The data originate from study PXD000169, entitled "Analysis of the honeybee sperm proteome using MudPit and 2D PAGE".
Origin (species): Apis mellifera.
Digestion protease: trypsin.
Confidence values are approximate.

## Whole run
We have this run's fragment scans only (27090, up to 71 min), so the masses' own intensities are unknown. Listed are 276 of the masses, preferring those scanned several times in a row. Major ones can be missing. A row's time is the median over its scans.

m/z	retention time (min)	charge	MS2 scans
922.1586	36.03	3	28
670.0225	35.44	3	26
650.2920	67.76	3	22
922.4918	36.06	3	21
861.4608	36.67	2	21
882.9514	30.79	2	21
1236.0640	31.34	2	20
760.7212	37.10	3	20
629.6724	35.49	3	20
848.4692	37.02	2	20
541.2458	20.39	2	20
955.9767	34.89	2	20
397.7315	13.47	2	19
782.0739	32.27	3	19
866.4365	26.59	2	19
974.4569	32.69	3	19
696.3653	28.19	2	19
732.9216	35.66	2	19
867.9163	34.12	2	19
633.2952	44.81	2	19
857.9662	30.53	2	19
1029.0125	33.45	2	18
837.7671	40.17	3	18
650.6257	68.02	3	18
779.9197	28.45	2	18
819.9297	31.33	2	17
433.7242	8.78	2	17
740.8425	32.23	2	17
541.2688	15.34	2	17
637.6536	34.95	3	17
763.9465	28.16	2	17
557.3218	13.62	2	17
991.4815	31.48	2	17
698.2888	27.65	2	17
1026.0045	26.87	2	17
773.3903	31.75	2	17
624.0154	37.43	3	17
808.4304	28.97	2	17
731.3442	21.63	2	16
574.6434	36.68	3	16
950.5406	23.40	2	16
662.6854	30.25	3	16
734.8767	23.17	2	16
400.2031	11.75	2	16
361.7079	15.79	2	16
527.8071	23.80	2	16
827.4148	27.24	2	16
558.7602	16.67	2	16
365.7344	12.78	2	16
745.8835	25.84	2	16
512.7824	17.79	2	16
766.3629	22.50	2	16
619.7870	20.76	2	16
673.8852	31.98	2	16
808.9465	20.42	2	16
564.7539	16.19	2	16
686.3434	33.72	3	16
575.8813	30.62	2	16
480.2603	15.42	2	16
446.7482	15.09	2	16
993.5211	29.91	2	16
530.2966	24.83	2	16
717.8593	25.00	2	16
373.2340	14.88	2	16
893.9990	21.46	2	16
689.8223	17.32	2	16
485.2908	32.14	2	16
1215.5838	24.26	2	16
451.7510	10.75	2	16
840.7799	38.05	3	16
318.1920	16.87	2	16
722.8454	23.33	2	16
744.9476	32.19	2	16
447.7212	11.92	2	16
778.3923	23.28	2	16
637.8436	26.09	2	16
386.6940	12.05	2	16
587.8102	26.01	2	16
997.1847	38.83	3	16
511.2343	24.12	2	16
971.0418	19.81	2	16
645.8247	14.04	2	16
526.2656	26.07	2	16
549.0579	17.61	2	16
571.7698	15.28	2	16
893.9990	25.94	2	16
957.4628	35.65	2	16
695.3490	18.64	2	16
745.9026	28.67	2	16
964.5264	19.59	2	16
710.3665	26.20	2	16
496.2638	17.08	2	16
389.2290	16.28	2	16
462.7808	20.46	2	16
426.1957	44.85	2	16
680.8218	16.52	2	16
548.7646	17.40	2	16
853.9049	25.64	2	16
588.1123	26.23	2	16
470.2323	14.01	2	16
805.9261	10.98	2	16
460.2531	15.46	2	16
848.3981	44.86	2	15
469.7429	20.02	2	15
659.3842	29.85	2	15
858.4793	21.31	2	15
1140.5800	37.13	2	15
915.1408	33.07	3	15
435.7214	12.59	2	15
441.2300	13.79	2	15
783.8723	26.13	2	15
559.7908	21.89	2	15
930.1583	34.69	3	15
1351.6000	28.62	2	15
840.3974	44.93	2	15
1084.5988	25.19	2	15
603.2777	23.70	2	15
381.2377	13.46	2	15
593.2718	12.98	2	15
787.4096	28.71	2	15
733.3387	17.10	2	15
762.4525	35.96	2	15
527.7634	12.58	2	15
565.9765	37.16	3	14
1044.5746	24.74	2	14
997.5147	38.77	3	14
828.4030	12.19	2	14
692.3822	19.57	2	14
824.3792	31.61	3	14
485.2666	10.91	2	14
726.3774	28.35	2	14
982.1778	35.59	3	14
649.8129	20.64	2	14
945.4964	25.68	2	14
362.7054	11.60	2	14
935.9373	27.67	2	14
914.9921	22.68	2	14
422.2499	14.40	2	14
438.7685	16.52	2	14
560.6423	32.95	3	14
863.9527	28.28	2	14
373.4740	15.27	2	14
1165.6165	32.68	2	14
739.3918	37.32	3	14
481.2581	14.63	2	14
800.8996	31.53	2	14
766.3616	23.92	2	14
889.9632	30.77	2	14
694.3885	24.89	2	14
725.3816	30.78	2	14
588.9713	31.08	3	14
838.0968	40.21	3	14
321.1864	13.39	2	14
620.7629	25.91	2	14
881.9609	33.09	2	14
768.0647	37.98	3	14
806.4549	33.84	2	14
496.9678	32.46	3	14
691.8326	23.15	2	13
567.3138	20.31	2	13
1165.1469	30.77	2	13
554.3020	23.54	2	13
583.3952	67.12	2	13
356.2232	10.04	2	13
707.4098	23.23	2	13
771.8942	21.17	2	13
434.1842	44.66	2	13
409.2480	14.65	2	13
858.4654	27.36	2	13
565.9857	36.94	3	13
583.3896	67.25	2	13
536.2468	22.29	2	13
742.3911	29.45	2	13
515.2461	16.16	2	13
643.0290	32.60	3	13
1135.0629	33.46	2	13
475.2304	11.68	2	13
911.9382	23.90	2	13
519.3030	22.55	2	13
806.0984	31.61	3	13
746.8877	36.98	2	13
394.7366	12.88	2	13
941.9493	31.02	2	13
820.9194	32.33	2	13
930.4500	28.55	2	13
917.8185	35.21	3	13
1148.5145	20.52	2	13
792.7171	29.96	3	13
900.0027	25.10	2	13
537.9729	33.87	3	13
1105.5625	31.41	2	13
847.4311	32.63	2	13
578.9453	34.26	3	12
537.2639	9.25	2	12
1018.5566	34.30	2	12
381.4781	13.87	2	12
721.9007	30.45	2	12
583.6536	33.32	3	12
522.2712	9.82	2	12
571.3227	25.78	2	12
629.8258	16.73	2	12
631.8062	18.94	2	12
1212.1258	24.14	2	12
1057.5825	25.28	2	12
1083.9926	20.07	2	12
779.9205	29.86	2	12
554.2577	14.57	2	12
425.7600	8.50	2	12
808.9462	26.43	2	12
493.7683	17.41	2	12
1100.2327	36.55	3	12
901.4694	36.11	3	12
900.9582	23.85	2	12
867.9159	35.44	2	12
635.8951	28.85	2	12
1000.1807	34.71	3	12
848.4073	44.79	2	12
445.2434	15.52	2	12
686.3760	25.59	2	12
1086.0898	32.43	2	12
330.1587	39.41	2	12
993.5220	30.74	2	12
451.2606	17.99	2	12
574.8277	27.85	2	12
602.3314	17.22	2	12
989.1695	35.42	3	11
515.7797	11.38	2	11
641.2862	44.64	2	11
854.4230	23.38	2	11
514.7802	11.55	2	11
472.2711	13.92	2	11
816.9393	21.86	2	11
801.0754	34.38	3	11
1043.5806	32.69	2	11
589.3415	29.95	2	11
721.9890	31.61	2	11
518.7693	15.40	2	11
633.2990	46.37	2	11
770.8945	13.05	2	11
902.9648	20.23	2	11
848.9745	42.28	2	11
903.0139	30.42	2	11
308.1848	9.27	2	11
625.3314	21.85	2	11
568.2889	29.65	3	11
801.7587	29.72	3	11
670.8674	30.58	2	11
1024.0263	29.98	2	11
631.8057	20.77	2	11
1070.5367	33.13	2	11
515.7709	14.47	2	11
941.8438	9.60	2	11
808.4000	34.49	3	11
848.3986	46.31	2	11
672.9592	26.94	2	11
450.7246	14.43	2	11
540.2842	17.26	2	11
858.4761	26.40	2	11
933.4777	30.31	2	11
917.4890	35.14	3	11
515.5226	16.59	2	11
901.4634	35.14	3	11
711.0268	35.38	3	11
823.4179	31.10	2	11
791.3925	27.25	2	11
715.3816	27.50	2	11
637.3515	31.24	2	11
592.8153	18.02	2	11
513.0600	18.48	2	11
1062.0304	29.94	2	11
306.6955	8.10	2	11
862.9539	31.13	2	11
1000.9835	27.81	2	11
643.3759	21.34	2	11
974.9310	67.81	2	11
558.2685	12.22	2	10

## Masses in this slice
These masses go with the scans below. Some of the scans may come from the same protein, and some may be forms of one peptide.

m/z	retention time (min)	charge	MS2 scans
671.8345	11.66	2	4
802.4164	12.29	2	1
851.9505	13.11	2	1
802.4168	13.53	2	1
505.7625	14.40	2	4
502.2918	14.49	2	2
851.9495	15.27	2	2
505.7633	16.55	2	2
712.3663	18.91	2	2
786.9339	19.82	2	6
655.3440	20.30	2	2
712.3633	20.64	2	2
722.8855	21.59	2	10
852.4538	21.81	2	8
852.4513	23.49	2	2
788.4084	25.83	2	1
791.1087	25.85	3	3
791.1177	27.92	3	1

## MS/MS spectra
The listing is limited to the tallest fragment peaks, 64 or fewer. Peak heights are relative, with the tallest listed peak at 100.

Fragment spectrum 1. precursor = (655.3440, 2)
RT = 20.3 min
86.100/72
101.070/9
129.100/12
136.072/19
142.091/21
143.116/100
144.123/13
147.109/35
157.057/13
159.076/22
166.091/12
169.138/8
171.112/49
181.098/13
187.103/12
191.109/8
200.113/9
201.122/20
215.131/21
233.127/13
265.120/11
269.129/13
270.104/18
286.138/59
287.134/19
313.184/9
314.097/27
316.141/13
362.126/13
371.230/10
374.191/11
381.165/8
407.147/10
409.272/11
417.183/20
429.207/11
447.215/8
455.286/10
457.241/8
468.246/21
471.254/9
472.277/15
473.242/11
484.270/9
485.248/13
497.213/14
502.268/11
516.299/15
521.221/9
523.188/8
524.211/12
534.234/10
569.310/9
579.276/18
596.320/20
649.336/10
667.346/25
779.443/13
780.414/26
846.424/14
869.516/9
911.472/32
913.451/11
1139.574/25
What each peak is: imm Q (101.07) | y(1)-H2O (129.10) | a(2) (143.12) | y(1) (147.11) | b(2) (171.11) | y(2)-NH3 (201.12) | int(AQS-H2O) (269.13) | b(3) (286.14) | int(AQS) (287.13) | int(LAQ) (313.18) | y(8)-H2O++ (447.22) | y(4) (468.25) | int(IDIM) (473.24) | y(5)-NH3 (579.28) | y(5) (596.32) | y(6)-H2O (649.34) | y(6) (667.35) | y(7) (780.41) | y(8) (911.47) | y(10) (1139.57)
Proposed sequence: GIDIMLAQSYAK
Chance of being right: 0.99
Alternatives: none
From: Aspartate aminotransferase (412675, A0A7M7R6C8)

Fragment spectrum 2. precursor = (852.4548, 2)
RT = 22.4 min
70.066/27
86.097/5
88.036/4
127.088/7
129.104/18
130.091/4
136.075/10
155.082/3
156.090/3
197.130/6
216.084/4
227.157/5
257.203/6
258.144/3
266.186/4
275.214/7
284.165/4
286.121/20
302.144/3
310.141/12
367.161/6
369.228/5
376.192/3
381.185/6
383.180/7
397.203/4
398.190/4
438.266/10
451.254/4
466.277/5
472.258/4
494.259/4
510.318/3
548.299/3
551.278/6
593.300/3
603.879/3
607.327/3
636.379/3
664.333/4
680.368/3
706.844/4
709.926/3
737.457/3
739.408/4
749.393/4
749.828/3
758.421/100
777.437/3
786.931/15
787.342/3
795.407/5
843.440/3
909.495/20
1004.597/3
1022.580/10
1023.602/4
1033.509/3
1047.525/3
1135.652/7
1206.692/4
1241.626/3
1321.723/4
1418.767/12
What each peak is: imm P (70.07) | imm L/I (86.10) | imm D (88.04) | int(GP-CO) (127.09) | y(1)-H2O (129.10) | y(1)-NH3 (130.09) | imm Y (136.08) | int(GP) (155.08) | y(2) (275.21) | b(3) (286.12) | int(PPD) (310.14) | int(GPPD) (367.16) | b(4) (383.18) | int(PDAI) (397.20) | y(3) (438.27) | int(PPDAI) (494.26) | y(11)++ (603.88) | b(7)-H2O (664.33) | y(13)++ (709.93) | y(6) (739.41) | y(14)-H2O++ (749.39) | y(14)++ (758.42) | y(15)++ (786.93) | b(8) (795.41) | precursor-H2O++ (843.44) | y(8) (909.50) | y(9)-H2O (1004.60) | y(9) (1022.58) | y(10) (1135.65) | y(11) (1206.69) | y(12) (1321.72) | y(13) (1418.77)
Proposed sequence: MGPPDAILGLTEAYKK
Chance of being right: 0.99
Alternatives: none
From: Aspartate aminotransferase (412675, A0A7M7R6C8)

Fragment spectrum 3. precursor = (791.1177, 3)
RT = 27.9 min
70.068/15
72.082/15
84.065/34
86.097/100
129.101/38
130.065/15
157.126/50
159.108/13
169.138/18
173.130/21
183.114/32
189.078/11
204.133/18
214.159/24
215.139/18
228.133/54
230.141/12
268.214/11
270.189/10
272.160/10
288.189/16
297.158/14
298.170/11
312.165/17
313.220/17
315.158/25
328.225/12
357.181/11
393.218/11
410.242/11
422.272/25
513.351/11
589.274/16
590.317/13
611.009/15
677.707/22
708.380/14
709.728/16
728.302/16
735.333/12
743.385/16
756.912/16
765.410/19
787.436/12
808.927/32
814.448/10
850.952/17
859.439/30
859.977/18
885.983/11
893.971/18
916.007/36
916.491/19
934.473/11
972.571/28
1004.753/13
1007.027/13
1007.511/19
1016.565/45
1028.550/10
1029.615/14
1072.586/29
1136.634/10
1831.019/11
What each peak is: imm V (72.08) | imm L/I (86.10) | a(2) (129.10) | int(IT) (215.14) | b(3) (228.13) | int(ALS) (272.16) | int(IIT) (328.23) | b(5)-H2O (410.24) | y(7)++ (422.27) | y(12)++ (708.38) | y(13)-NH3++ (756.91) | y(13)++ (765.41) | y(14)++ (808.93) | y(15)-NH3++ (850.95) | y(15)++ (859.44) | y(16)++ (916.01) | y(17)++ (972.57) | y(18)-H2O++ (1007.03) | y(18)-NH3++ (1007.51) | y(9) (1029.62) | y(19)++ (1072.59) | y(21)++ (1136.63) | y(16) (1831.02)
Proposed sequence: VGALSIITSNKEEADRVLSQLK
Chance of being right: 0.90
Alternatives: none
From: Aspartate aminotransferase (412675, A0A7M7R6C8)

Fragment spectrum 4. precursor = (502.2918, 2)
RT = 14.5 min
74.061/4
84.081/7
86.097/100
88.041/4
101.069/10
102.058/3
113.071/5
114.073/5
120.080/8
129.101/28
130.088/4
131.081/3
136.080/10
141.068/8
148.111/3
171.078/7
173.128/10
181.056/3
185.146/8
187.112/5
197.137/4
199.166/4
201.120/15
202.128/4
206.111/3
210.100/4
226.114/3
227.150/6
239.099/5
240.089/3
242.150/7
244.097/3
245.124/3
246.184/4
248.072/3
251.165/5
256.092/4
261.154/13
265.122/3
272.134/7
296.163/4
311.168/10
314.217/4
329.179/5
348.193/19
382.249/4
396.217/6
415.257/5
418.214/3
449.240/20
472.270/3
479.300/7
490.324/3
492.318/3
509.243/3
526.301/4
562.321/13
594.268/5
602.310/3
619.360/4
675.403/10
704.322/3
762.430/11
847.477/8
What each peak is: imm T (74.06) | imm K-NH3 (84.08) | imm L/I (86.10) | a(2) (101.07) | y(1)-H2O (129.10) | y(1)-NH3 (130.09) | int(LS-CO) (173.13) | int(LS) (201.12) | b(3) (242.15) | y(2) (261.15) | b(4)-H2O (311.17) | b(4) (329.18) | y(3) (348.19) | int(SIIT) (415.26) | y(4) (449.24) | y(5) (562.32) | y(6) (675.40) | y(7) (762.43)
Proposed sequence: GALSIITSNK
Chance of being right: 0.99
Alternatives: none
From: Aspartate aminotransferase (412675, A0A7M7R6C8)

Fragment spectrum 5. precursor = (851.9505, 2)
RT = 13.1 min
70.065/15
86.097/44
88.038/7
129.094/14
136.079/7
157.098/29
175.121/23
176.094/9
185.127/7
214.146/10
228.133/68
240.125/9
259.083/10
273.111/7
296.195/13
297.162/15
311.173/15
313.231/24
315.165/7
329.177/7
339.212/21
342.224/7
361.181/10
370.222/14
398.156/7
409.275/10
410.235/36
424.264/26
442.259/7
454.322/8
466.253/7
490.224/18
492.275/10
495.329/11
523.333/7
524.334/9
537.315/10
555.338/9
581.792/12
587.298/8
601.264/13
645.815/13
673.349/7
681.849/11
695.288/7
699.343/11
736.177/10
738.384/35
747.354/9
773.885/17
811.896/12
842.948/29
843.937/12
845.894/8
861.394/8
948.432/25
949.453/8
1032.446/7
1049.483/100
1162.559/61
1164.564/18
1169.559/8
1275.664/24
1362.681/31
Against scan 3, this peptide measures about 668.44 Da lighter. Recurring here: that scan's b(3). Shifted by that mass, divided by the ion's charge: scan 3's y(16) to 1162.56 (y(10) here), y(16)++ to 581.79 (y(10)++ here).
What each peak is: imm L/I (86.10) | imm D (88.04) | b(2) (157.10) | y(1) (175.12) | int(AL) (185.13) | b(3) (228.13) | y(2)-NH3 (273.11) | int(GALS) (329.18) | y(3) (361.18) | b(5)-H2O (410.24) | y(4) (490.22) | b(6)-H2O (523.33) | y(10)++ (581.79) | y(5)-H2O (601.26) | y(12)-NH3++ (673.35) | y(12)++ (681.85) | y(13)++ (738.38) | y(6) (747.35) | y(14)++ (773.89) | precursor-H2O++ (842.95) | y(7) (861.39) | y(8) (948.43) | y(9)-NH3 (1032.45) | y(9) (1049.48) | y(10) (1162.56) | y(11) (1275.66) | y(12) (1362.68)
Proposed sequence: VGALSIITSNKEEADR
Chance of being right: 0.99
Alternatives: none
From: Aspartate aminotransferase (412675, A0A7M7R6C8)

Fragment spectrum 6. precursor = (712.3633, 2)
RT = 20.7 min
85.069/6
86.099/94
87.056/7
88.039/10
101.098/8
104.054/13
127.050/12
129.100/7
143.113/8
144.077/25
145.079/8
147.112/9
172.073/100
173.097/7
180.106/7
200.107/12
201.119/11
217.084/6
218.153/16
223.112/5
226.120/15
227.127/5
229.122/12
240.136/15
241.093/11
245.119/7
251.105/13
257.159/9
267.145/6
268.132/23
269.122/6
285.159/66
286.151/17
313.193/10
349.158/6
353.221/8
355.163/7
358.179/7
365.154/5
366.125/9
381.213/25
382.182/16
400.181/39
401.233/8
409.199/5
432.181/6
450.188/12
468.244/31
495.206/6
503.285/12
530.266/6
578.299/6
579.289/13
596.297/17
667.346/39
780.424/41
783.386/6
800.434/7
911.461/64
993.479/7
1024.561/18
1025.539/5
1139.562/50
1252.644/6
Relative to scan 1, the neutral mass is about 114.04 Da heavier. Shared peaks include that scan's y(1), y(4), y(6), y(7), y(8) and y(10). Moved by the same mass: scan 1's b(2) to 285.16 (b(3) here), b(3) to 400.18 (b(4) here).
What each peak is: imm L/I (86.10) | a(1) (87.06) | imm D (88.04) | imm M (104.05) | y(1)-H2O (129.10) | a(2) (144.08) | y(1) (147.11) | b(2) (172.07) | int(AQ) (200.11) | y(2)-NH3 (201.12) | y(2) (218.15) | int(SY-CO) (223.11) | int(ID) (229.12) | int(SY) (251.11) | a(3) (257.16) | b(3)-H2O (267.15) | b(3)-NH3 (268.13) | b(3) (285.16) | y(3) (381.21) | b(4)-H2O (382.18) | b(4) (400.18) | y(4) (468.24) | y(5)-H2O (578.30) | y(5)-NH3 (579.29) | y(5) (596.30) | y(6) (667.35) | y(7) (780.42) | y(8) (911.46) | y(9) (1024.56) | b(10)-H2O (1025.54) | y(10) (1139.56) | y(11) (1252.64)
Proposed sequence: NGIDIMLAQSYAK
Chance of being right: 0.99
Alternatives: none
From: Aspartate aminotransferase (412675, A0A7M7R6C8)

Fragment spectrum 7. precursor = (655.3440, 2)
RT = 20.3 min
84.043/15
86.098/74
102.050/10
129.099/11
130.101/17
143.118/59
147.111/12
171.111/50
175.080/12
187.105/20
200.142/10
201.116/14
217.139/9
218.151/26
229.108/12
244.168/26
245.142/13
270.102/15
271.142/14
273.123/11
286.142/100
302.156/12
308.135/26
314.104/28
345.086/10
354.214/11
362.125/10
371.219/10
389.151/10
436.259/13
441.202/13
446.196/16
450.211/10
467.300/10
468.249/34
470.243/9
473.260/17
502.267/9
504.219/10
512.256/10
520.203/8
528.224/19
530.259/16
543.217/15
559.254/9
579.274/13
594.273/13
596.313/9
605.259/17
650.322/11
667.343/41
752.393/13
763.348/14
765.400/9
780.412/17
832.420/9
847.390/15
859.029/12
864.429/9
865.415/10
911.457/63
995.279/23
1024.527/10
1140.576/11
Same precursor as scan 1 and at about the same time. Recurring here: scan 1's b(2), b(3), y(1), y(4), y(5), y(6), y(7) and y(8).
What each peak is: imm Q-NH3 (84.04) | imm L/I (86.10) | y(1)-H2O (129.10) | a(2) (143.12) | y(1) (147.11) | b(2) (171.11) | y(2)-NH3 (201.12) | y(2) (218.15) | b(3) (286.14) | y(4) (468.25) | a(5) (502.27) | b(5)-H2O (512.26) | b(5) (530.26) | y(5)-NH3 (579.27) | y(5) (596.31) | y(6)-NH3 (650.32) | y(6) (667.34) | y(7) (780.41) | y(8) (911.46) | y(9) (1024.53)
Proposed sequence: GIDIMLAQSYAK
Chance of being right: 0.99
Alternatives: none
From: Aspartate aminotransferase (412675, A0A7M7R6C8)

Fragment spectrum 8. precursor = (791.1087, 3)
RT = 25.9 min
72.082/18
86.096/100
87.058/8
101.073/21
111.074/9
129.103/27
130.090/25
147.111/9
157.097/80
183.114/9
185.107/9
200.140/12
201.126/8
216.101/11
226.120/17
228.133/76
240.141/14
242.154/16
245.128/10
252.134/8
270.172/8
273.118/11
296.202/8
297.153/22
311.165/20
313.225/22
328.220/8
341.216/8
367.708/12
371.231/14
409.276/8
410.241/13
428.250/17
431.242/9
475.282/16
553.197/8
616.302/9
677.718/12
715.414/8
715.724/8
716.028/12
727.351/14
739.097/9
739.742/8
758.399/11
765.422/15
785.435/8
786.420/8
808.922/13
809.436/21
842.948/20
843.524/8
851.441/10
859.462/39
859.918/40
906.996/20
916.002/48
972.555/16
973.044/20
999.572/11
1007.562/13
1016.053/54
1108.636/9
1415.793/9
The same precursor as scan 3, but 2 min earlier. Shared peaks include scan 3's b(3), y(13)++, y(14)++, y(16)++ and y(17)++.
What each peak is: imm V (72.08) | imm L/I (86.10) | imm N (87.06) | imm Q (101.07) | a(2) (129.10) | y(1)-NH3 (130.09) | y(1) (147.11) | b(2) (157.10) | int(LS-H2O) (183.11) | a(3) (200.14) | int(LS) (201.13) | int(SQ) (216.10) | b(3) (228.13) | a(4) (313.23) | int(IIT) (328.22) | b(4) (341.22) | y(3)-NH3 (371.23) | b(5)-H2O (410.24) | b(5) (428.25) | y(4) (475.28) | y(13)++ (765.42) | precursor-NH3+++ (785.44) | y(14)++ (808.92) | y(14)++ iso1 (809.44) | b(16)++ (842.95) | y(7) (843.52) | y(15)++ (859.46) | y(16)-H2O++ (907.00) | y(16)++ (916.00) | y(17)++ (972.56) | y(17)++ iso1 (973.04) | y(18)-NH3++ (1007.56) | y(18)++ (1016.05) | y(12) (1415.79)
Proposed sequence: VGALSIITSNKEEADRVLSQLK
Chance of being right: 0.99
Alternatives: none
From: Aspartate aminotransferase (412675, A0A7M7R6C8)

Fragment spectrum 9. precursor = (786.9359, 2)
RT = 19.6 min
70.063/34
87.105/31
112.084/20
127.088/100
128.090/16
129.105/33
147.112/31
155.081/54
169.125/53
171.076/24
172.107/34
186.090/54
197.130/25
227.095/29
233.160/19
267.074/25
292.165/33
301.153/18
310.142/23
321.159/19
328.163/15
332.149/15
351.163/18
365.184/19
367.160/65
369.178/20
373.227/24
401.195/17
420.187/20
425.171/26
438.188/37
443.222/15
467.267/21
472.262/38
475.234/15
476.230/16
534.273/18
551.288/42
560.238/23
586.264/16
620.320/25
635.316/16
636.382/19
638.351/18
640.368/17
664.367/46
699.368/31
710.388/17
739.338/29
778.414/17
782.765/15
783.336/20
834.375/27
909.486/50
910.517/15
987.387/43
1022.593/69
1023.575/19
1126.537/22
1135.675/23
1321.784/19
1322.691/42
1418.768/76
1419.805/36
Compared with scan 2, the neutral mass is about 131.04 Da lighter. Recurring here: scan 2's y(8), y(9), y(10) and y(13). Shifted by that mass: that scan's b(3) to 155.08 (b(2) here), b(8) to 664.37 (b(7) here).
What each peak is: imm P (70.06) | a(2) (127.09) | a(2) iso1 (128.09) | y(1)-H2O (129.11) | y(1) (147.11) | b(2) (155.08) | int(PPD) (310.14) | b(4) (367.16) | b(5)-H2O (420.19) | b(5) (438.19) | b(6) (551.29) | y(5)-H2O (620.32) | y(5) (638.35) | b(7) (664.37) | precursor-NH3++ (778.41) | y(8) (909.49) | y(9) (1022.59) | y(10) (1135.68) | y(13) (1418.77)
Proposed sequence: GPPDAILGLTEAYKK
Chance of being right: 0.99
Alternatives: none
From: Aspartate aminotransferase (412675, A0A7M7R6C8)

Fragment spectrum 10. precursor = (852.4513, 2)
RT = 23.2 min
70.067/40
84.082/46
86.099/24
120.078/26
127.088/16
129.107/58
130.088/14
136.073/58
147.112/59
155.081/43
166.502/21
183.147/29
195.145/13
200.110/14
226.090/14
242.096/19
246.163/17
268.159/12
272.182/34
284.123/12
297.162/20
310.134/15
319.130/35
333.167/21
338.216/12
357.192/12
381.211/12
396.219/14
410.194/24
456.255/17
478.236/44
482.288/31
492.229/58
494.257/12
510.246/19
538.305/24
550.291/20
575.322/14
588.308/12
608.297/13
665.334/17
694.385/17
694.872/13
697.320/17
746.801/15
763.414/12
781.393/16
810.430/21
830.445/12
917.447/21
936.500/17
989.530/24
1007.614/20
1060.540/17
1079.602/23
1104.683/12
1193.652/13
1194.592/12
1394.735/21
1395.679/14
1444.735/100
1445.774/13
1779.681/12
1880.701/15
What each peak is: imm P (70.07) | imm K-NH3 (84.08) | imm L/I (86.10) | int(GP-CO) (127.09) | y(1)-NH3 (130.09) | imm Y (136.07) | y(1) (147.11) | int(GP) (155.08) | int(PDA) (284.12) | int(PPD) (310.13) | y(3) (381.21) | b(4)-H2O (396.22) | y(4)-H2O (492.23) | b(5)-NH3 (494.26) | y(4) (510.25) | b(11)-H2O++ (538.31) | y(11)-H2O++ (588.31) | b(6)-H2O (608.30) | y(13)++ (694.39) | b(7) (697.32) | y(7)-H2O (763.41) | y(7) (781.39) | b(8) (810.43) | y(9)-H2O (989.53) | y(9) (1007.61) | y(11) (1193.65) | b(14) (1394.74) | y(14) (1444.74)
Proposed sequence: KMGPPDAILGLTEAYK
Chance of being right: 0.99
Alternatives: none
From: Aspartate aminotransferase (412675, A0A7M7R6C8)

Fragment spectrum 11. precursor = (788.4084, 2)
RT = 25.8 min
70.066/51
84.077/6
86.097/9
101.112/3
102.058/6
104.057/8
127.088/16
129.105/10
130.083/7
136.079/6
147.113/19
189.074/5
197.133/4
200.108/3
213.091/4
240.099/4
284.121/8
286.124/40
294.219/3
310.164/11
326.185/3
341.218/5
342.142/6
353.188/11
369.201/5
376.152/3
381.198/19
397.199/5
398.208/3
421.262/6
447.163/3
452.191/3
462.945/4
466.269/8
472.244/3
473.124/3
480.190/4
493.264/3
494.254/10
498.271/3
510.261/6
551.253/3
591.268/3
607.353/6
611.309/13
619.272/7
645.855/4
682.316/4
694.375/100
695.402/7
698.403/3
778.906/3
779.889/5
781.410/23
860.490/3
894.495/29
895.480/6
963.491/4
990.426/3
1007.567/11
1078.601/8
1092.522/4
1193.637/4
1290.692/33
Against scan 10, this peptide measures about 128.09 Da lighter. Recurring here: that scan's y(1), y(7), y(11) and y(13)++.
What each peak is: imm P (70.07) | imm L/I (86.10) | a(1) (104.06) | y(1)-H2O (129.11) | y(1)-NH3 (130.08) | imm Y (136.08) | y(1) (147.11) | b(2) (189.07) | int(PD) (213.09) | int(PDA) (284.12) | b(3) (286.12) | y(2) (310.16) | b(5)-H2O (480.19) | int(PPDAI) (494.25) | y(4) (510.26) | int(PPDAIL) (607.35) | y(5) (611.31) | y(12)++ (645.86) | b(7) (682.32) | y(13)++ (694.38) | precursor-NH3++ (779.89) | y(7) (781.41) | y(8) (894.50) | y(9) (1007.57) | y(10) (1078.60) | y(11) (1193.64) | y(12) (1290.69)
Proposed sequence: MGPPDAILGLTEAYK
Chance of being right: 0.99
Alternatives: none
From: Aspartate aminotransferase (412675, A0A7M7R6C8)

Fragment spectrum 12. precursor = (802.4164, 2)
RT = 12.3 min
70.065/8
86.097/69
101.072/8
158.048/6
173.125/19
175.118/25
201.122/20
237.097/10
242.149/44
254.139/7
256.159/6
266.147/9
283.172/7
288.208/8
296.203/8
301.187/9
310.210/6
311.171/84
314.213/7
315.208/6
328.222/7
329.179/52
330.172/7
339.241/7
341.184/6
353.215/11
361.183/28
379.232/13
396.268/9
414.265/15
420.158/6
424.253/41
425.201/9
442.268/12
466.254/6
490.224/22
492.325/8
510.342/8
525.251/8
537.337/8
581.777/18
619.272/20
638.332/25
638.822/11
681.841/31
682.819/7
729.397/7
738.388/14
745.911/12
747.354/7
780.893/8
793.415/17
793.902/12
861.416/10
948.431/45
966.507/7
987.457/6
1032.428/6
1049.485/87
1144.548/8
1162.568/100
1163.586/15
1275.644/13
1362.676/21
Against scan 5, this peptide measures about 99.07 Da lighter. Recurring here: scan 5's y(8), y(9), y(10), y(10)++, y(11), y(12), y(12)++ and y(13)++.
What each peak is: imm L/I (86.10) | a(2) (101.07) | int(LS-CO) (173.13) | y(1) (175.12) | int(LS) (201.12) | b(3) (242.15) | a(4) (301.19) | int(IIT-H2O) (310.21) | b(4)-H2O (311.17) | int(IIT) (328.22) | b(4) (329.18) | int(SNK) (330.17) | y(3) (361.18) | a(5) (414.27) | b(5)-H2O (424.25) | b(5) (442.27) | y(4) (490.22) | y(9)++ (525.25) | b(6)-H2O (537.34) | y(10)++ (581.78) | y(5) (619.27) | y(11)++ (638.33) | y(12)++ (681.84) | y(13)-H2O++ (729.40) | y(13)++ (738.39) | y(6) (747.35) | precursor-H2O++ (793.42) | precursor-NH3++ (793.90) | y(7) (861.42) | y(8) (948.43) | y(9)-NH3 (1032.43) | y(9) (1049.49) | y(10)-H2O (1144.55) | y(10) (1162.57) | y(10) iso1 (1163.59) | y(11) (1275.64) | y(12) (1362.68)
Proposed sequence: GALSIITSNKEEADR
Chance of being right: 0.99
Alternatives: none
From: Aspartate aminotransferase (412675, A0A7M7R6C8)

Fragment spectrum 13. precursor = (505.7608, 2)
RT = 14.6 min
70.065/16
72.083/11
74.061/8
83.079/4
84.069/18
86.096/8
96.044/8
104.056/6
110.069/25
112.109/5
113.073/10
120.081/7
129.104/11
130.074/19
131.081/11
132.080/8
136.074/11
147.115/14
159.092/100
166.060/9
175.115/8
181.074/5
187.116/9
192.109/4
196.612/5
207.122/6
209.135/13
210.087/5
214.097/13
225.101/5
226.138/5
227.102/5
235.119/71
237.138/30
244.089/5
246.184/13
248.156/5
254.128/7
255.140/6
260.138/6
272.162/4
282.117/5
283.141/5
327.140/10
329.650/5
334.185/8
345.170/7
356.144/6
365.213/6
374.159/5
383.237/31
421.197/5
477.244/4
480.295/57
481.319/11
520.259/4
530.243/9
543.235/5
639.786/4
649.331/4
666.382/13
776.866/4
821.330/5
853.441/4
What each peak is: imm P (70.07) | imm V (72.08) | imm T (74.06) | imm H (110.07) | y(1)-H2O (129.10) | a(2) (131.08) | y(1) (147.12) | imm W (159.09) | int(PH-CO) (207.12) | int(PH) (235.12) | int(HV) (237.14) | y(2) (246.18) | b(3)-H2O (327.14) | int(PHV) (334.19) | b(3) (345.17) | b(6)-H2O++ (374.16) | y(3) (383.24) | int(WPH) (421.20) | y(7)++ (477.24) | y(4) (480.30) | y(5)-NH3 (649.33) | y(5) (666.38)
Proposed sequence: GTWWPHVK
Chance of being right: 0.99
Alternatives: none
From: Aspartate aminotransferase (412675, A0A7M7R6C8)

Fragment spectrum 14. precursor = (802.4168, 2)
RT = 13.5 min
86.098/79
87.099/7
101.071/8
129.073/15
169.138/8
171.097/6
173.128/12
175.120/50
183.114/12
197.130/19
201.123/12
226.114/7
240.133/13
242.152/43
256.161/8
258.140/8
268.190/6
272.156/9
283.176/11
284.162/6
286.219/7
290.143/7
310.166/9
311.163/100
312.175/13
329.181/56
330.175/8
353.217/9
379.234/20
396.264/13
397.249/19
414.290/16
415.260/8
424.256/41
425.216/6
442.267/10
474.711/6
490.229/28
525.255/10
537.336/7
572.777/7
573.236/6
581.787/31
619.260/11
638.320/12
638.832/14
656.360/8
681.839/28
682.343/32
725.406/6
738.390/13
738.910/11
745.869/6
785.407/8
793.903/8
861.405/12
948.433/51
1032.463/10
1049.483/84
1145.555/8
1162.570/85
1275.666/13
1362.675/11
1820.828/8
Same precursor as scan 12. The peaks in common include that scan's y(9)++, y(10), y(10)++, y(11), y(11)++, y(12), y(12)++ and y(13)++.
What each peak is: imm L/I (86.10) | imm L/I iso1 (87.10) | a(2) (101.07) | int(LS-CO) (173.13) | y(1) (175.12) | int(LS-H2O) (183.11) | int(LS) (201.12) | int(KE-H2O) (240.13) | b(3) (242.15) | int(KE) (258.14) | int(ALS) (272.16) | y(2) (290.14) | b(4)-H2O (311.16) | b(4) (329.18) | int(SNK) (330.18) | int(SIIT) (415.26) | b(5)-H2O (424.26) | b(5) (442.27) | y(8)++ (474.71) | y(4) (490.23) | y(9)++ (525.26) | b(6)-H2O (537.34) | y(10)-H2O++ (572.78) | y(10)++ (581.79) | y(5) (619.26) | y(11)++ (638.32) | y(11)++ iso1 (638.83) | y(12)++ (681.84) | y(12)++ iso1 (682.34) | b(8)-H2O (725.41) | y(13)++ (738.39) | precursor-NH3++ (793.90) | y(7) (861.41) | y(8) (948.43) | y(9)-NH3 (1032.46) | y(9) (1049.48) | y(10)-NH3 (1145.56) | y(10) (1162.57) | y(11) (1275.67) | y(12) (1362.68)
Proposed sequence: GALSIITSNKEEADR
Chance of being right: 0.99
Alternatives: none
From: Aspartate aminotransferase (412675, A0A7M7R6C8)

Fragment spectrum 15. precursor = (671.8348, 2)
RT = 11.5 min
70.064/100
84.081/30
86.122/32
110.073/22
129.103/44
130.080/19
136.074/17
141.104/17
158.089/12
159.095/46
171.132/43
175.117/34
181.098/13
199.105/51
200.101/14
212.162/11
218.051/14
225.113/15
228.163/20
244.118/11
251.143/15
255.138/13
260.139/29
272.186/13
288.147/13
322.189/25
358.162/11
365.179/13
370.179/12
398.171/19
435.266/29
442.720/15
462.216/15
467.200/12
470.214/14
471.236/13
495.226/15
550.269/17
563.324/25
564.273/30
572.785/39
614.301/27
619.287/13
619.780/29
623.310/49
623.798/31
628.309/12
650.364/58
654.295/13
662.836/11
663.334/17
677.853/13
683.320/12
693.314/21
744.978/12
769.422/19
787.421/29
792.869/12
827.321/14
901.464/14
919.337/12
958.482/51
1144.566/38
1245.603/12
What each peak is: imm P (70.06) | imm H (110.07) | y(1)-NH3 (158.09) | y(1) (175.12) | b(2)-H2O (181.10) | b(2) (199.11) | y(2) (322.19) | y(3) (435.27) | y(7)-NH3++ (442.72) | int(NHSQ) (467.20) | y(8)-NH3++ (471.24) | y(4) (563.32) | y(9)-NH3++ (564.27) | y(9)++ (572.79) | y(10)-H2O++ (614.30) | y(10)++ (623.31) | y(5) (650.36) | precursor-H2O++ (662.84) | precursor-NH3++ (663.33) | b(6) (693.31) | y(6)-H2O (769.42) | y(6) (787.42) | y(7) (901.46) | y(8) (958.48) | y(9) (1144.57) | y(10) (1245.60)
Proposed sequence: PTWGNHSQIFR
Chance of being right: 0.99
Alternatives: none
From: Aspartate aminotransferase (412675, A0A7M7R6C8)

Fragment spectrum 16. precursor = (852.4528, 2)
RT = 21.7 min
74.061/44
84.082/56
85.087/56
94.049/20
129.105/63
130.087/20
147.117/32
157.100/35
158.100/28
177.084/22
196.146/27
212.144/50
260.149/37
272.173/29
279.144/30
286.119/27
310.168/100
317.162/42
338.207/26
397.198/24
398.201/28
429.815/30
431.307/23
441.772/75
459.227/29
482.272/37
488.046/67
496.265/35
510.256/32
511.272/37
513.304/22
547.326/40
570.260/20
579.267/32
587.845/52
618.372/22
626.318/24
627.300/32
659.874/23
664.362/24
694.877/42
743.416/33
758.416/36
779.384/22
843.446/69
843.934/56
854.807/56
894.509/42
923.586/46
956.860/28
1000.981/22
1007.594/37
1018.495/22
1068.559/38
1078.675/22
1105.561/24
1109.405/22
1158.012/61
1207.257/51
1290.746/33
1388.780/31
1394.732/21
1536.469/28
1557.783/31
Same precursor as scan 10, but 2 min earlier. Recurring here: scan 10's b(14), y(1), y(4) and y(9).
What each peak is: imm T (74.06) | imm K-NH3 (84.08) | y(1)-H2O (129.11) | y(1)-NH3 (130.09) | y(1) (147.12) | b(2) (260.15) | int(MGP) (286.12) | y(2) (310.17) | b(3) (317.16) | b(4)-NH3 (397.20) | y(4) (510.26) | b(5) (511.27) | b(11)++ (547.33) | b(6) (626.32) | b(15)++ (779.38) | precursor-H2O++ (843.45) | precursor-NH3++ (843.93) | y(8) (894.51) | y(9) (1007.59) | b(14) (1394.73) | b(15) (1557.78)
Proposed sequence: KMGPPDAILGLTEAYK
Chance of being right: 0.99
Alternatives: none
From: Aspartate aminotransferase (412675, A0A7M7R6C8)

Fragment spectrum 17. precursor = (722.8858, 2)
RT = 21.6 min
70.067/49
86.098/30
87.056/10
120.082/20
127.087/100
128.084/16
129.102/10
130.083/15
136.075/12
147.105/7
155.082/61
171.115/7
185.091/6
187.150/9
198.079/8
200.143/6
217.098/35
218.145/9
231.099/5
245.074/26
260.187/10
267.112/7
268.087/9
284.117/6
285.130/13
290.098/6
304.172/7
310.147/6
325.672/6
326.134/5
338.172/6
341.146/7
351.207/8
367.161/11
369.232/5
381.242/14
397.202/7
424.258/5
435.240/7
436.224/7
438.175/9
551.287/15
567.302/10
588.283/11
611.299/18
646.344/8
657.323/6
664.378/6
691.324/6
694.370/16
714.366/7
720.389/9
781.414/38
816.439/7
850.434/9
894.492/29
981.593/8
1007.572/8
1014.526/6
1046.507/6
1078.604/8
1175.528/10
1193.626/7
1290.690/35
Compared with scan 9, the neutral mass is about 128.10 Da lighter. Shared peaks include that scan's b(2), b(4), b(6) and b(7). Shifted by that mass: that scan's y(9) to 894.49 (y(8) here), y(10) to 1007.57 (y(9) here), y(13) to 1290.69 (y(12) here).
What each peak is: imm P (70.07) | imm L/I (86.10) | a(2) (127.09) | y(1)-H2O (129.10) | y(1)-NH3 (130.08) | imm Y (136.08) | b(2) (155.08) | int(LG) (171.12) | int(TE) (231.10) | b(4) (367.16) | int(PDAI) (397.20) | b(6) (551.29) | y(5) (611.30) | b(7)-H2O (646.34) | b(7) (664.38) | y(13)++ (694.37) | precursor-NH3++ (714.37) | y(7) (781.41) | b(9)-H2O (816.44) | y(8) (894.49) | y(9) (1007.57) | y(10) (1078.60) | y(11) (1193.63) | y(12) (1290.69)
Proposed sequence: GPPDAILGLTEAYK
Chance of being right: 0.99
Alternatives: none
From: Aspartate aminotransferase (412675, A0A7M7R6C8)

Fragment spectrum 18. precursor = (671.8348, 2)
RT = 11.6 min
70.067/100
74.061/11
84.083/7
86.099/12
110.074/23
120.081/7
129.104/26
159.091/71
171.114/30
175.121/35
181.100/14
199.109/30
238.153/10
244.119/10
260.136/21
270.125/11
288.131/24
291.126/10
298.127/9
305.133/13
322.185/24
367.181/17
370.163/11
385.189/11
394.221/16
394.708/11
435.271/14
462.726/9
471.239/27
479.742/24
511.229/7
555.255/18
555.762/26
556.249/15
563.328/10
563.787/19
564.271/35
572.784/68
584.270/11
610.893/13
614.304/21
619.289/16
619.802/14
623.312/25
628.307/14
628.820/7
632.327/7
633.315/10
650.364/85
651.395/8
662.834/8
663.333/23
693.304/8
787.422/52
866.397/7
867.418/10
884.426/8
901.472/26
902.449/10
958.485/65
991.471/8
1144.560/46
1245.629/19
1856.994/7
Same precursor as scan 15 and at about the same time. Recurring here: that scan's y(5), y(6), y(7), y(8), y(9), y(9)++, y(10) and y(10)++.
What each peak is: imm P (70.07) | imm T (74.06) | imm L/I (86.10) | imm H (110.07) | imm F (120.08) | imm W (159.09) | a(2) (171.11) | y(1) (175.12) | b(2)-H2O (181.10) | b(2) (199.11) | int(TW-CO) (260.14) | int(TW-H2O) (270.13) | int(TW) (288.13) | y(2) (322.19) | b(3)-H2O (367.18) | b(3) (385.19) | y(6)++ (394.22) | y(3) (435.27) | y(8)-NH3++ (471.24) | y(8)++ (479.74) | b(5) (556.25) | y(4) (563.33) | y(9)-H2O++ (563.79) | y(9)-NH3++ (564.27) | y(9)++ (572.78) | y(10)-H2O++ (614.30) | y(10)++ (623.31) | y(5) (650.36) | precursor-H2O++ (662.83) | precursor-NH3++ (663.33) | b(6) (693.30) | y(6) (787.42) | y(7)-NH3 (884.43) | y(7) (901.47) | y(8) (958.49) | y(9) (1144.56) | y(10) (1245.63)
Proposed sequence: PTWGNHSQIFR
Chance of being right: 0.99
Alternatives: none
From: Aspartate aminotransferase (412675, A0A7M7R6C8)

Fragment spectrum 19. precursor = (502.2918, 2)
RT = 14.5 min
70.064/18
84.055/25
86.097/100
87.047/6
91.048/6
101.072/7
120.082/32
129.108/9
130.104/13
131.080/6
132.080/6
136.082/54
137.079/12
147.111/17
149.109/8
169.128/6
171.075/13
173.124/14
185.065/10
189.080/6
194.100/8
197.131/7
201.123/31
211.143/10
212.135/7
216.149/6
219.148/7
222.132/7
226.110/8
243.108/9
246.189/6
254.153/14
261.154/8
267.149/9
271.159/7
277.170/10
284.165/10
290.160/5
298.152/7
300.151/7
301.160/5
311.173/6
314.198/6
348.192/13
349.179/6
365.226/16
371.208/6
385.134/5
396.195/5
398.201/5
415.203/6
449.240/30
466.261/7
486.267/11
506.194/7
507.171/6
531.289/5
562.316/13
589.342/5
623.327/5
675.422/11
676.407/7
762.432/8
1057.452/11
Same precursor as scan 4 and at about the same time. Shared peaks include scan 4's y(2), y(3), y(4), y(5) and y(7).
What each peak is: imm L/I (86.10) | a(2) (101.07) | y(1) (147.11) | y(2) (261.15) | b(4)-H2O (311.17) | y(3) (348.19) | y(4) (449.24) | y(5) (562.32) | y(6) (675.42) | y(7) (762.43)
Proposed sequence: GALSIITSNK
Chance of being right: 0.99
Alternatives: none
From: Aspartate aminotransferase (412675, A0A7M7R6C8)

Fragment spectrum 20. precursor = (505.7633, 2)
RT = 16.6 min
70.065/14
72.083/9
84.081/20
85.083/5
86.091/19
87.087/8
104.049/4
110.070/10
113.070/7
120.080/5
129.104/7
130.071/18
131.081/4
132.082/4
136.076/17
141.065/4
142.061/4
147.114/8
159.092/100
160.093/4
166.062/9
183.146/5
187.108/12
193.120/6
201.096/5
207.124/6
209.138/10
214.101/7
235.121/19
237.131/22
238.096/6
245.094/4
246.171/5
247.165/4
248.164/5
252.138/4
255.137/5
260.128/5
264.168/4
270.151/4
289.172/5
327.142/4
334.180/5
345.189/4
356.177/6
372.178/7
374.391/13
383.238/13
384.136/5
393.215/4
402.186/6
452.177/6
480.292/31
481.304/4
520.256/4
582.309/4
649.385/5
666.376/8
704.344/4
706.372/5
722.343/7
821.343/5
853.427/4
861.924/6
The same precursor as scan 13, but 2 min later. Shared peaks include scan 13's y(1), y(3), y(4) and y(5).
What each peak is: imm P (70.07) | imm V (72.08) | imm K-NH3 (84.08) | imm H (110.07) | y(1)-H2O (129.10) | a(2) (131.08) | b(2)-H2O (141.07) | y(1) (147.11) | imm W (159.09) | imm W iso1 (160.09) | b(3)-H2O (327.14) | y(3) (383.24) | y(4) (480.29) | y(4) iso1 (481.30) | y(5) (666.38)
Proposed sequence: GTWWPHVK
Chance of being right: 0.90
Alternatives: none
From: Aspartate aminotransferase (412675, A0A7M7R6C8)

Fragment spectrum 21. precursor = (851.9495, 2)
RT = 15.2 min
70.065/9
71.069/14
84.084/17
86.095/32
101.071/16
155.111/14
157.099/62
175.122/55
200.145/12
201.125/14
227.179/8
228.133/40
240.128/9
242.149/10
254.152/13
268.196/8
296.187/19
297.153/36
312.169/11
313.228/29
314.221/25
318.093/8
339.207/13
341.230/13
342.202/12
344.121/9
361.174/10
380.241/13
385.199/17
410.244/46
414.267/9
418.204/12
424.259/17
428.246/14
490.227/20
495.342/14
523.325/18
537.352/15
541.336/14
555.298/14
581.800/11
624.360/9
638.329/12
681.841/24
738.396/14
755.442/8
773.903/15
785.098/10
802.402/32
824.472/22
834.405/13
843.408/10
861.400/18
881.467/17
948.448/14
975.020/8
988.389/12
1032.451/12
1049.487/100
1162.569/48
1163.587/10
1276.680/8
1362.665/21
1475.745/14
The same precursor as scan 5, but 2 min later. Shared peaks include that scan's y(8), y(9), y(10), y(10)++, y(12), y(12)++, y(13)++ and y(14)++.
What each peak is: imm L/I (86.10) | b(2) (157.10) | y(1) (175.12) | a(3) (200.15) | int(LS) (201.13) | int(II) (227.18) | b(3) (228.13) | int(GAL) (242.15) | a(4) (313.23) | b(4) (341.23) | y(3) (361.17) | b(5)-H2O (410.24) | b(5) (428.25) | y(4) (490.23) | b(6)-H2O (523.33) | b(6) (541.34) | y(10)++ (581.80) | y(11)++ (638.33) | y(12)++ (681.84) | y(13)++ (738.40) | b(8) (755.44) | y(14)++ (773.90) | y(15)++ (802.40) | b(9)-H2O (824.47) | precursor-NH3++ (843.41) | y(7) (861.40) | y(8) (948.45) | y(9)-NH3 (1032.45) | y(9) (1049.49) | y(10) (1162.57) | y(10) iso1 (1163.59) | y(12) (1362.67) | y(13) (1475.75)
Proposed sequence: VGALSIITSNKEEADR
Chance of being right: 0.99
Alternatives: none
From: Aspartate aminotransferase (412675, A0A7M7R6C8)

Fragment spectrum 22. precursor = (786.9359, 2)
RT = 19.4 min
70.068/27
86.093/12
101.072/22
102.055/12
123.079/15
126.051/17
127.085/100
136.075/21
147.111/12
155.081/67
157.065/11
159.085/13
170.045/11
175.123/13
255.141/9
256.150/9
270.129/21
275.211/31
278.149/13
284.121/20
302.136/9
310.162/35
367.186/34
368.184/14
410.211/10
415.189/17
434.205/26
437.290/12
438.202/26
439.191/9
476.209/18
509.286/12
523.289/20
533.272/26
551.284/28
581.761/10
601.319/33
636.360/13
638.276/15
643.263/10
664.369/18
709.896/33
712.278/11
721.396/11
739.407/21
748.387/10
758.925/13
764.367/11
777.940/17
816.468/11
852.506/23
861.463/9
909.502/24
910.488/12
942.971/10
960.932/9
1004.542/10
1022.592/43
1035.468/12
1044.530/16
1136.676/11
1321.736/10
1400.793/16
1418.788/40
The same precursor as scan 9 and at about the same time. Shared peaks include scan 9's b(2), b(6), b(7), y(1), y(8), y(9) and y(13).
What each peak is: imm E (102.06) | a(2) (127.09) | imm Y (136.08) | y(1) (147.11) | b(2) (155.08) | y(2) (275.21) | int(PDA) (284.12) | int(TEA) (302.14) | a(5) (410.21) | b(5) (438.20) | a(6) (523.29) | b(6)-H2O (533.27) | b(6) (551.28) | b(7) (664.37) | y(13)++ (709.90) | b(8) (721.40) | y(6) (739.41) | precursor-H2O++ (777.94) | b(9)-H2O (816.47) | y(7) (852.51) | y(8) (909.50) | y(9) (1022.59) | y(12) (1321.74) | y(13)-H2O (1400.79) | y(13) (1418.79)
Proposed sequence: GPPDAILGLTEAYKK
Chance of being right: 0.99
Alternatives: none
From: Aspartate aminotransferase (412675, A0A7M7R6C8)

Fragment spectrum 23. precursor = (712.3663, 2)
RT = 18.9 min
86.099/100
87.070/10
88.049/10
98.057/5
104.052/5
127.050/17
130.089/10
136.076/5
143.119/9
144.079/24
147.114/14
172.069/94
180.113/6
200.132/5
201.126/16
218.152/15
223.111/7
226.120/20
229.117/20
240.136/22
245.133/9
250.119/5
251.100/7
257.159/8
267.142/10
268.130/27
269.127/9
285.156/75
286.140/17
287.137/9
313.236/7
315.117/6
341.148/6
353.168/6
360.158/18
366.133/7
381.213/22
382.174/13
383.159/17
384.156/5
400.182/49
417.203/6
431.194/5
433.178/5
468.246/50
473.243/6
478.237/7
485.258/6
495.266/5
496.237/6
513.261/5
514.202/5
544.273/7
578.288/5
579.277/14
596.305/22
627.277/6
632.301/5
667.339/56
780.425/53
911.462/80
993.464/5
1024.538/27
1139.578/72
The same precursor as scan 6, but 2 min earlier. The peaks in common include scan 6's y(3), y(4), y(5), y(6), y(7), y(8), y(9) and y(10).
What each peak is: imm L/I (86.10) | imm M (104.05) | y(1)-NH3 (130.09) | imm Y (136.08) | a(2) (144.08) | y(1) (147.11) | b(2) (172.07) | y(2)-NH3 (201.13) | y(2) (218.15) | int(SY-CO) (223.11) | int(ID) (229.12) | int(IM) (245.13) | int(SY) (251.10) | a(3) (257.16) | b(3)-H2O (267.14) | b(3)-NH3 (268.13) | int(AQS-H2O) (269.13) | b(3) (285.16) | int(GID) (286.14) | int(AQS) (287.14) | int(DIM) (360.16) | y(3) (381.21) | b(4)-H2O (382.17) | b(4)-NH3 (383.16) | b(4)-NH3 iso1 (384.16) | b(4) (400.18) | y(4) (468.25) | int(IDIM) (473.24) | b(5)-H2O (495.27) | b(5)-NH3 (496.24) | b(5) (513.26) | y(5)-H2O (578.29) | y(5)-NH3 (579.28) | y(5) (596.31) | b(6)-NH3 (627.28) | y(6) (667.34) | y(7) (780.43) | y(8) (911.46) | y(9) (1024.54) | y(10) (1139.58)
Proposed sequence: NGIDIMLAQSYAK
Chance of being right: 0.99
Alternatives: none
From: Aspartate aminotransferase (412675, A0A7M7R6C8)

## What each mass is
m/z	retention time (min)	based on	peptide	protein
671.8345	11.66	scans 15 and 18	PTWGNHSQIFR	Aspartate aminotransferase (A0A7M7R6C8)
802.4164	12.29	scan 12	GALSIITSNKEEADR	Aspartate aminotransferase (A0A7M7R6C8)
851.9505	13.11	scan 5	VGALSIITSNKEEADR	Aspartate aminotransferase (A0A7M7R6C8)
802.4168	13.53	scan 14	GALSIITSNKEEADR	Aspartate aminotransferase (A0A7M7R6C8)
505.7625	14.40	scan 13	GTWWPHVK	Aspartate aminotransferase (A0A7M7R6C8)
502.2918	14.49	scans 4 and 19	GALSIITSNK	Aspartate aminotransferase (A0A7M7R6C8)
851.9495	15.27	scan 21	VGALSIITSNKEEADR	Aspartate aminotransferase (A0A7M7R6C8)
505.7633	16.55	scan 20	GTWWPHVK	Aspartate aminotransferase (A0A7M7R6C8)
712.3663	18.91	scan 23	NGIDIMLAQSYAK	Aspartate aminotransferase (A0A7M7R6C8)
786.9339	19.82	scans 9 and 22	GPPDAILGLTEAYKK	Aspartate aminotransferase (A0A7M7R6C8)
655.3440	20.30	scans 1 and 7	GIDIMLAQSYAK	Aspartate aminotransferase (A0A7M7R6C8)
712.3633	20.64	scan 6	NGIDIMLAQSYAK	Aspartate aminotransferase (A0A7M7R6C8)
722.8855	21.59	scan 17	GPPDAILGLTEAYK	Aspartate aminotransferase (A0A7M7R6C8)
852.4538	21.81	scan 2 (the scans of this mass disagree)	MGPPDAILGLTEAYKK	Aspartate aminotransferase (A0A7M7R6C8)
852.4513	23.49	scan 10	KMGPPDAILGLTEAYK	Aspartate aminotransferase (A0A7M7R6C8)
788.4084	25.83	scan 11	MGPPDAILGLTEAYK	Aspartate aminotransferase (A0A7M7R6C8)
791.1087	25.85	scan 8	VGALSIITSNKEEADRVLSQLK	Aspartate aminotransferase (A0A7M7R6C8)
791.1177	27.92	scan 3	VGALSIITSNKEEADRVLSQLK	Aspartate aminotransferase (A0A7M7R6C8)

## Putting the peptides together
- Scans 1, 2, 3, 4, 5, 6, 7, 8, 9, 10, 11, 12, 13, 14, 15, 16, 17, 18, 19, 20, 21, 22 and 23: 13 peptides of Aspartate aminotransferase (412675, A0A7M7R6C8). These scans cover residues 29-52, 159-169, 266-278 and 287-308 of its 429 residues.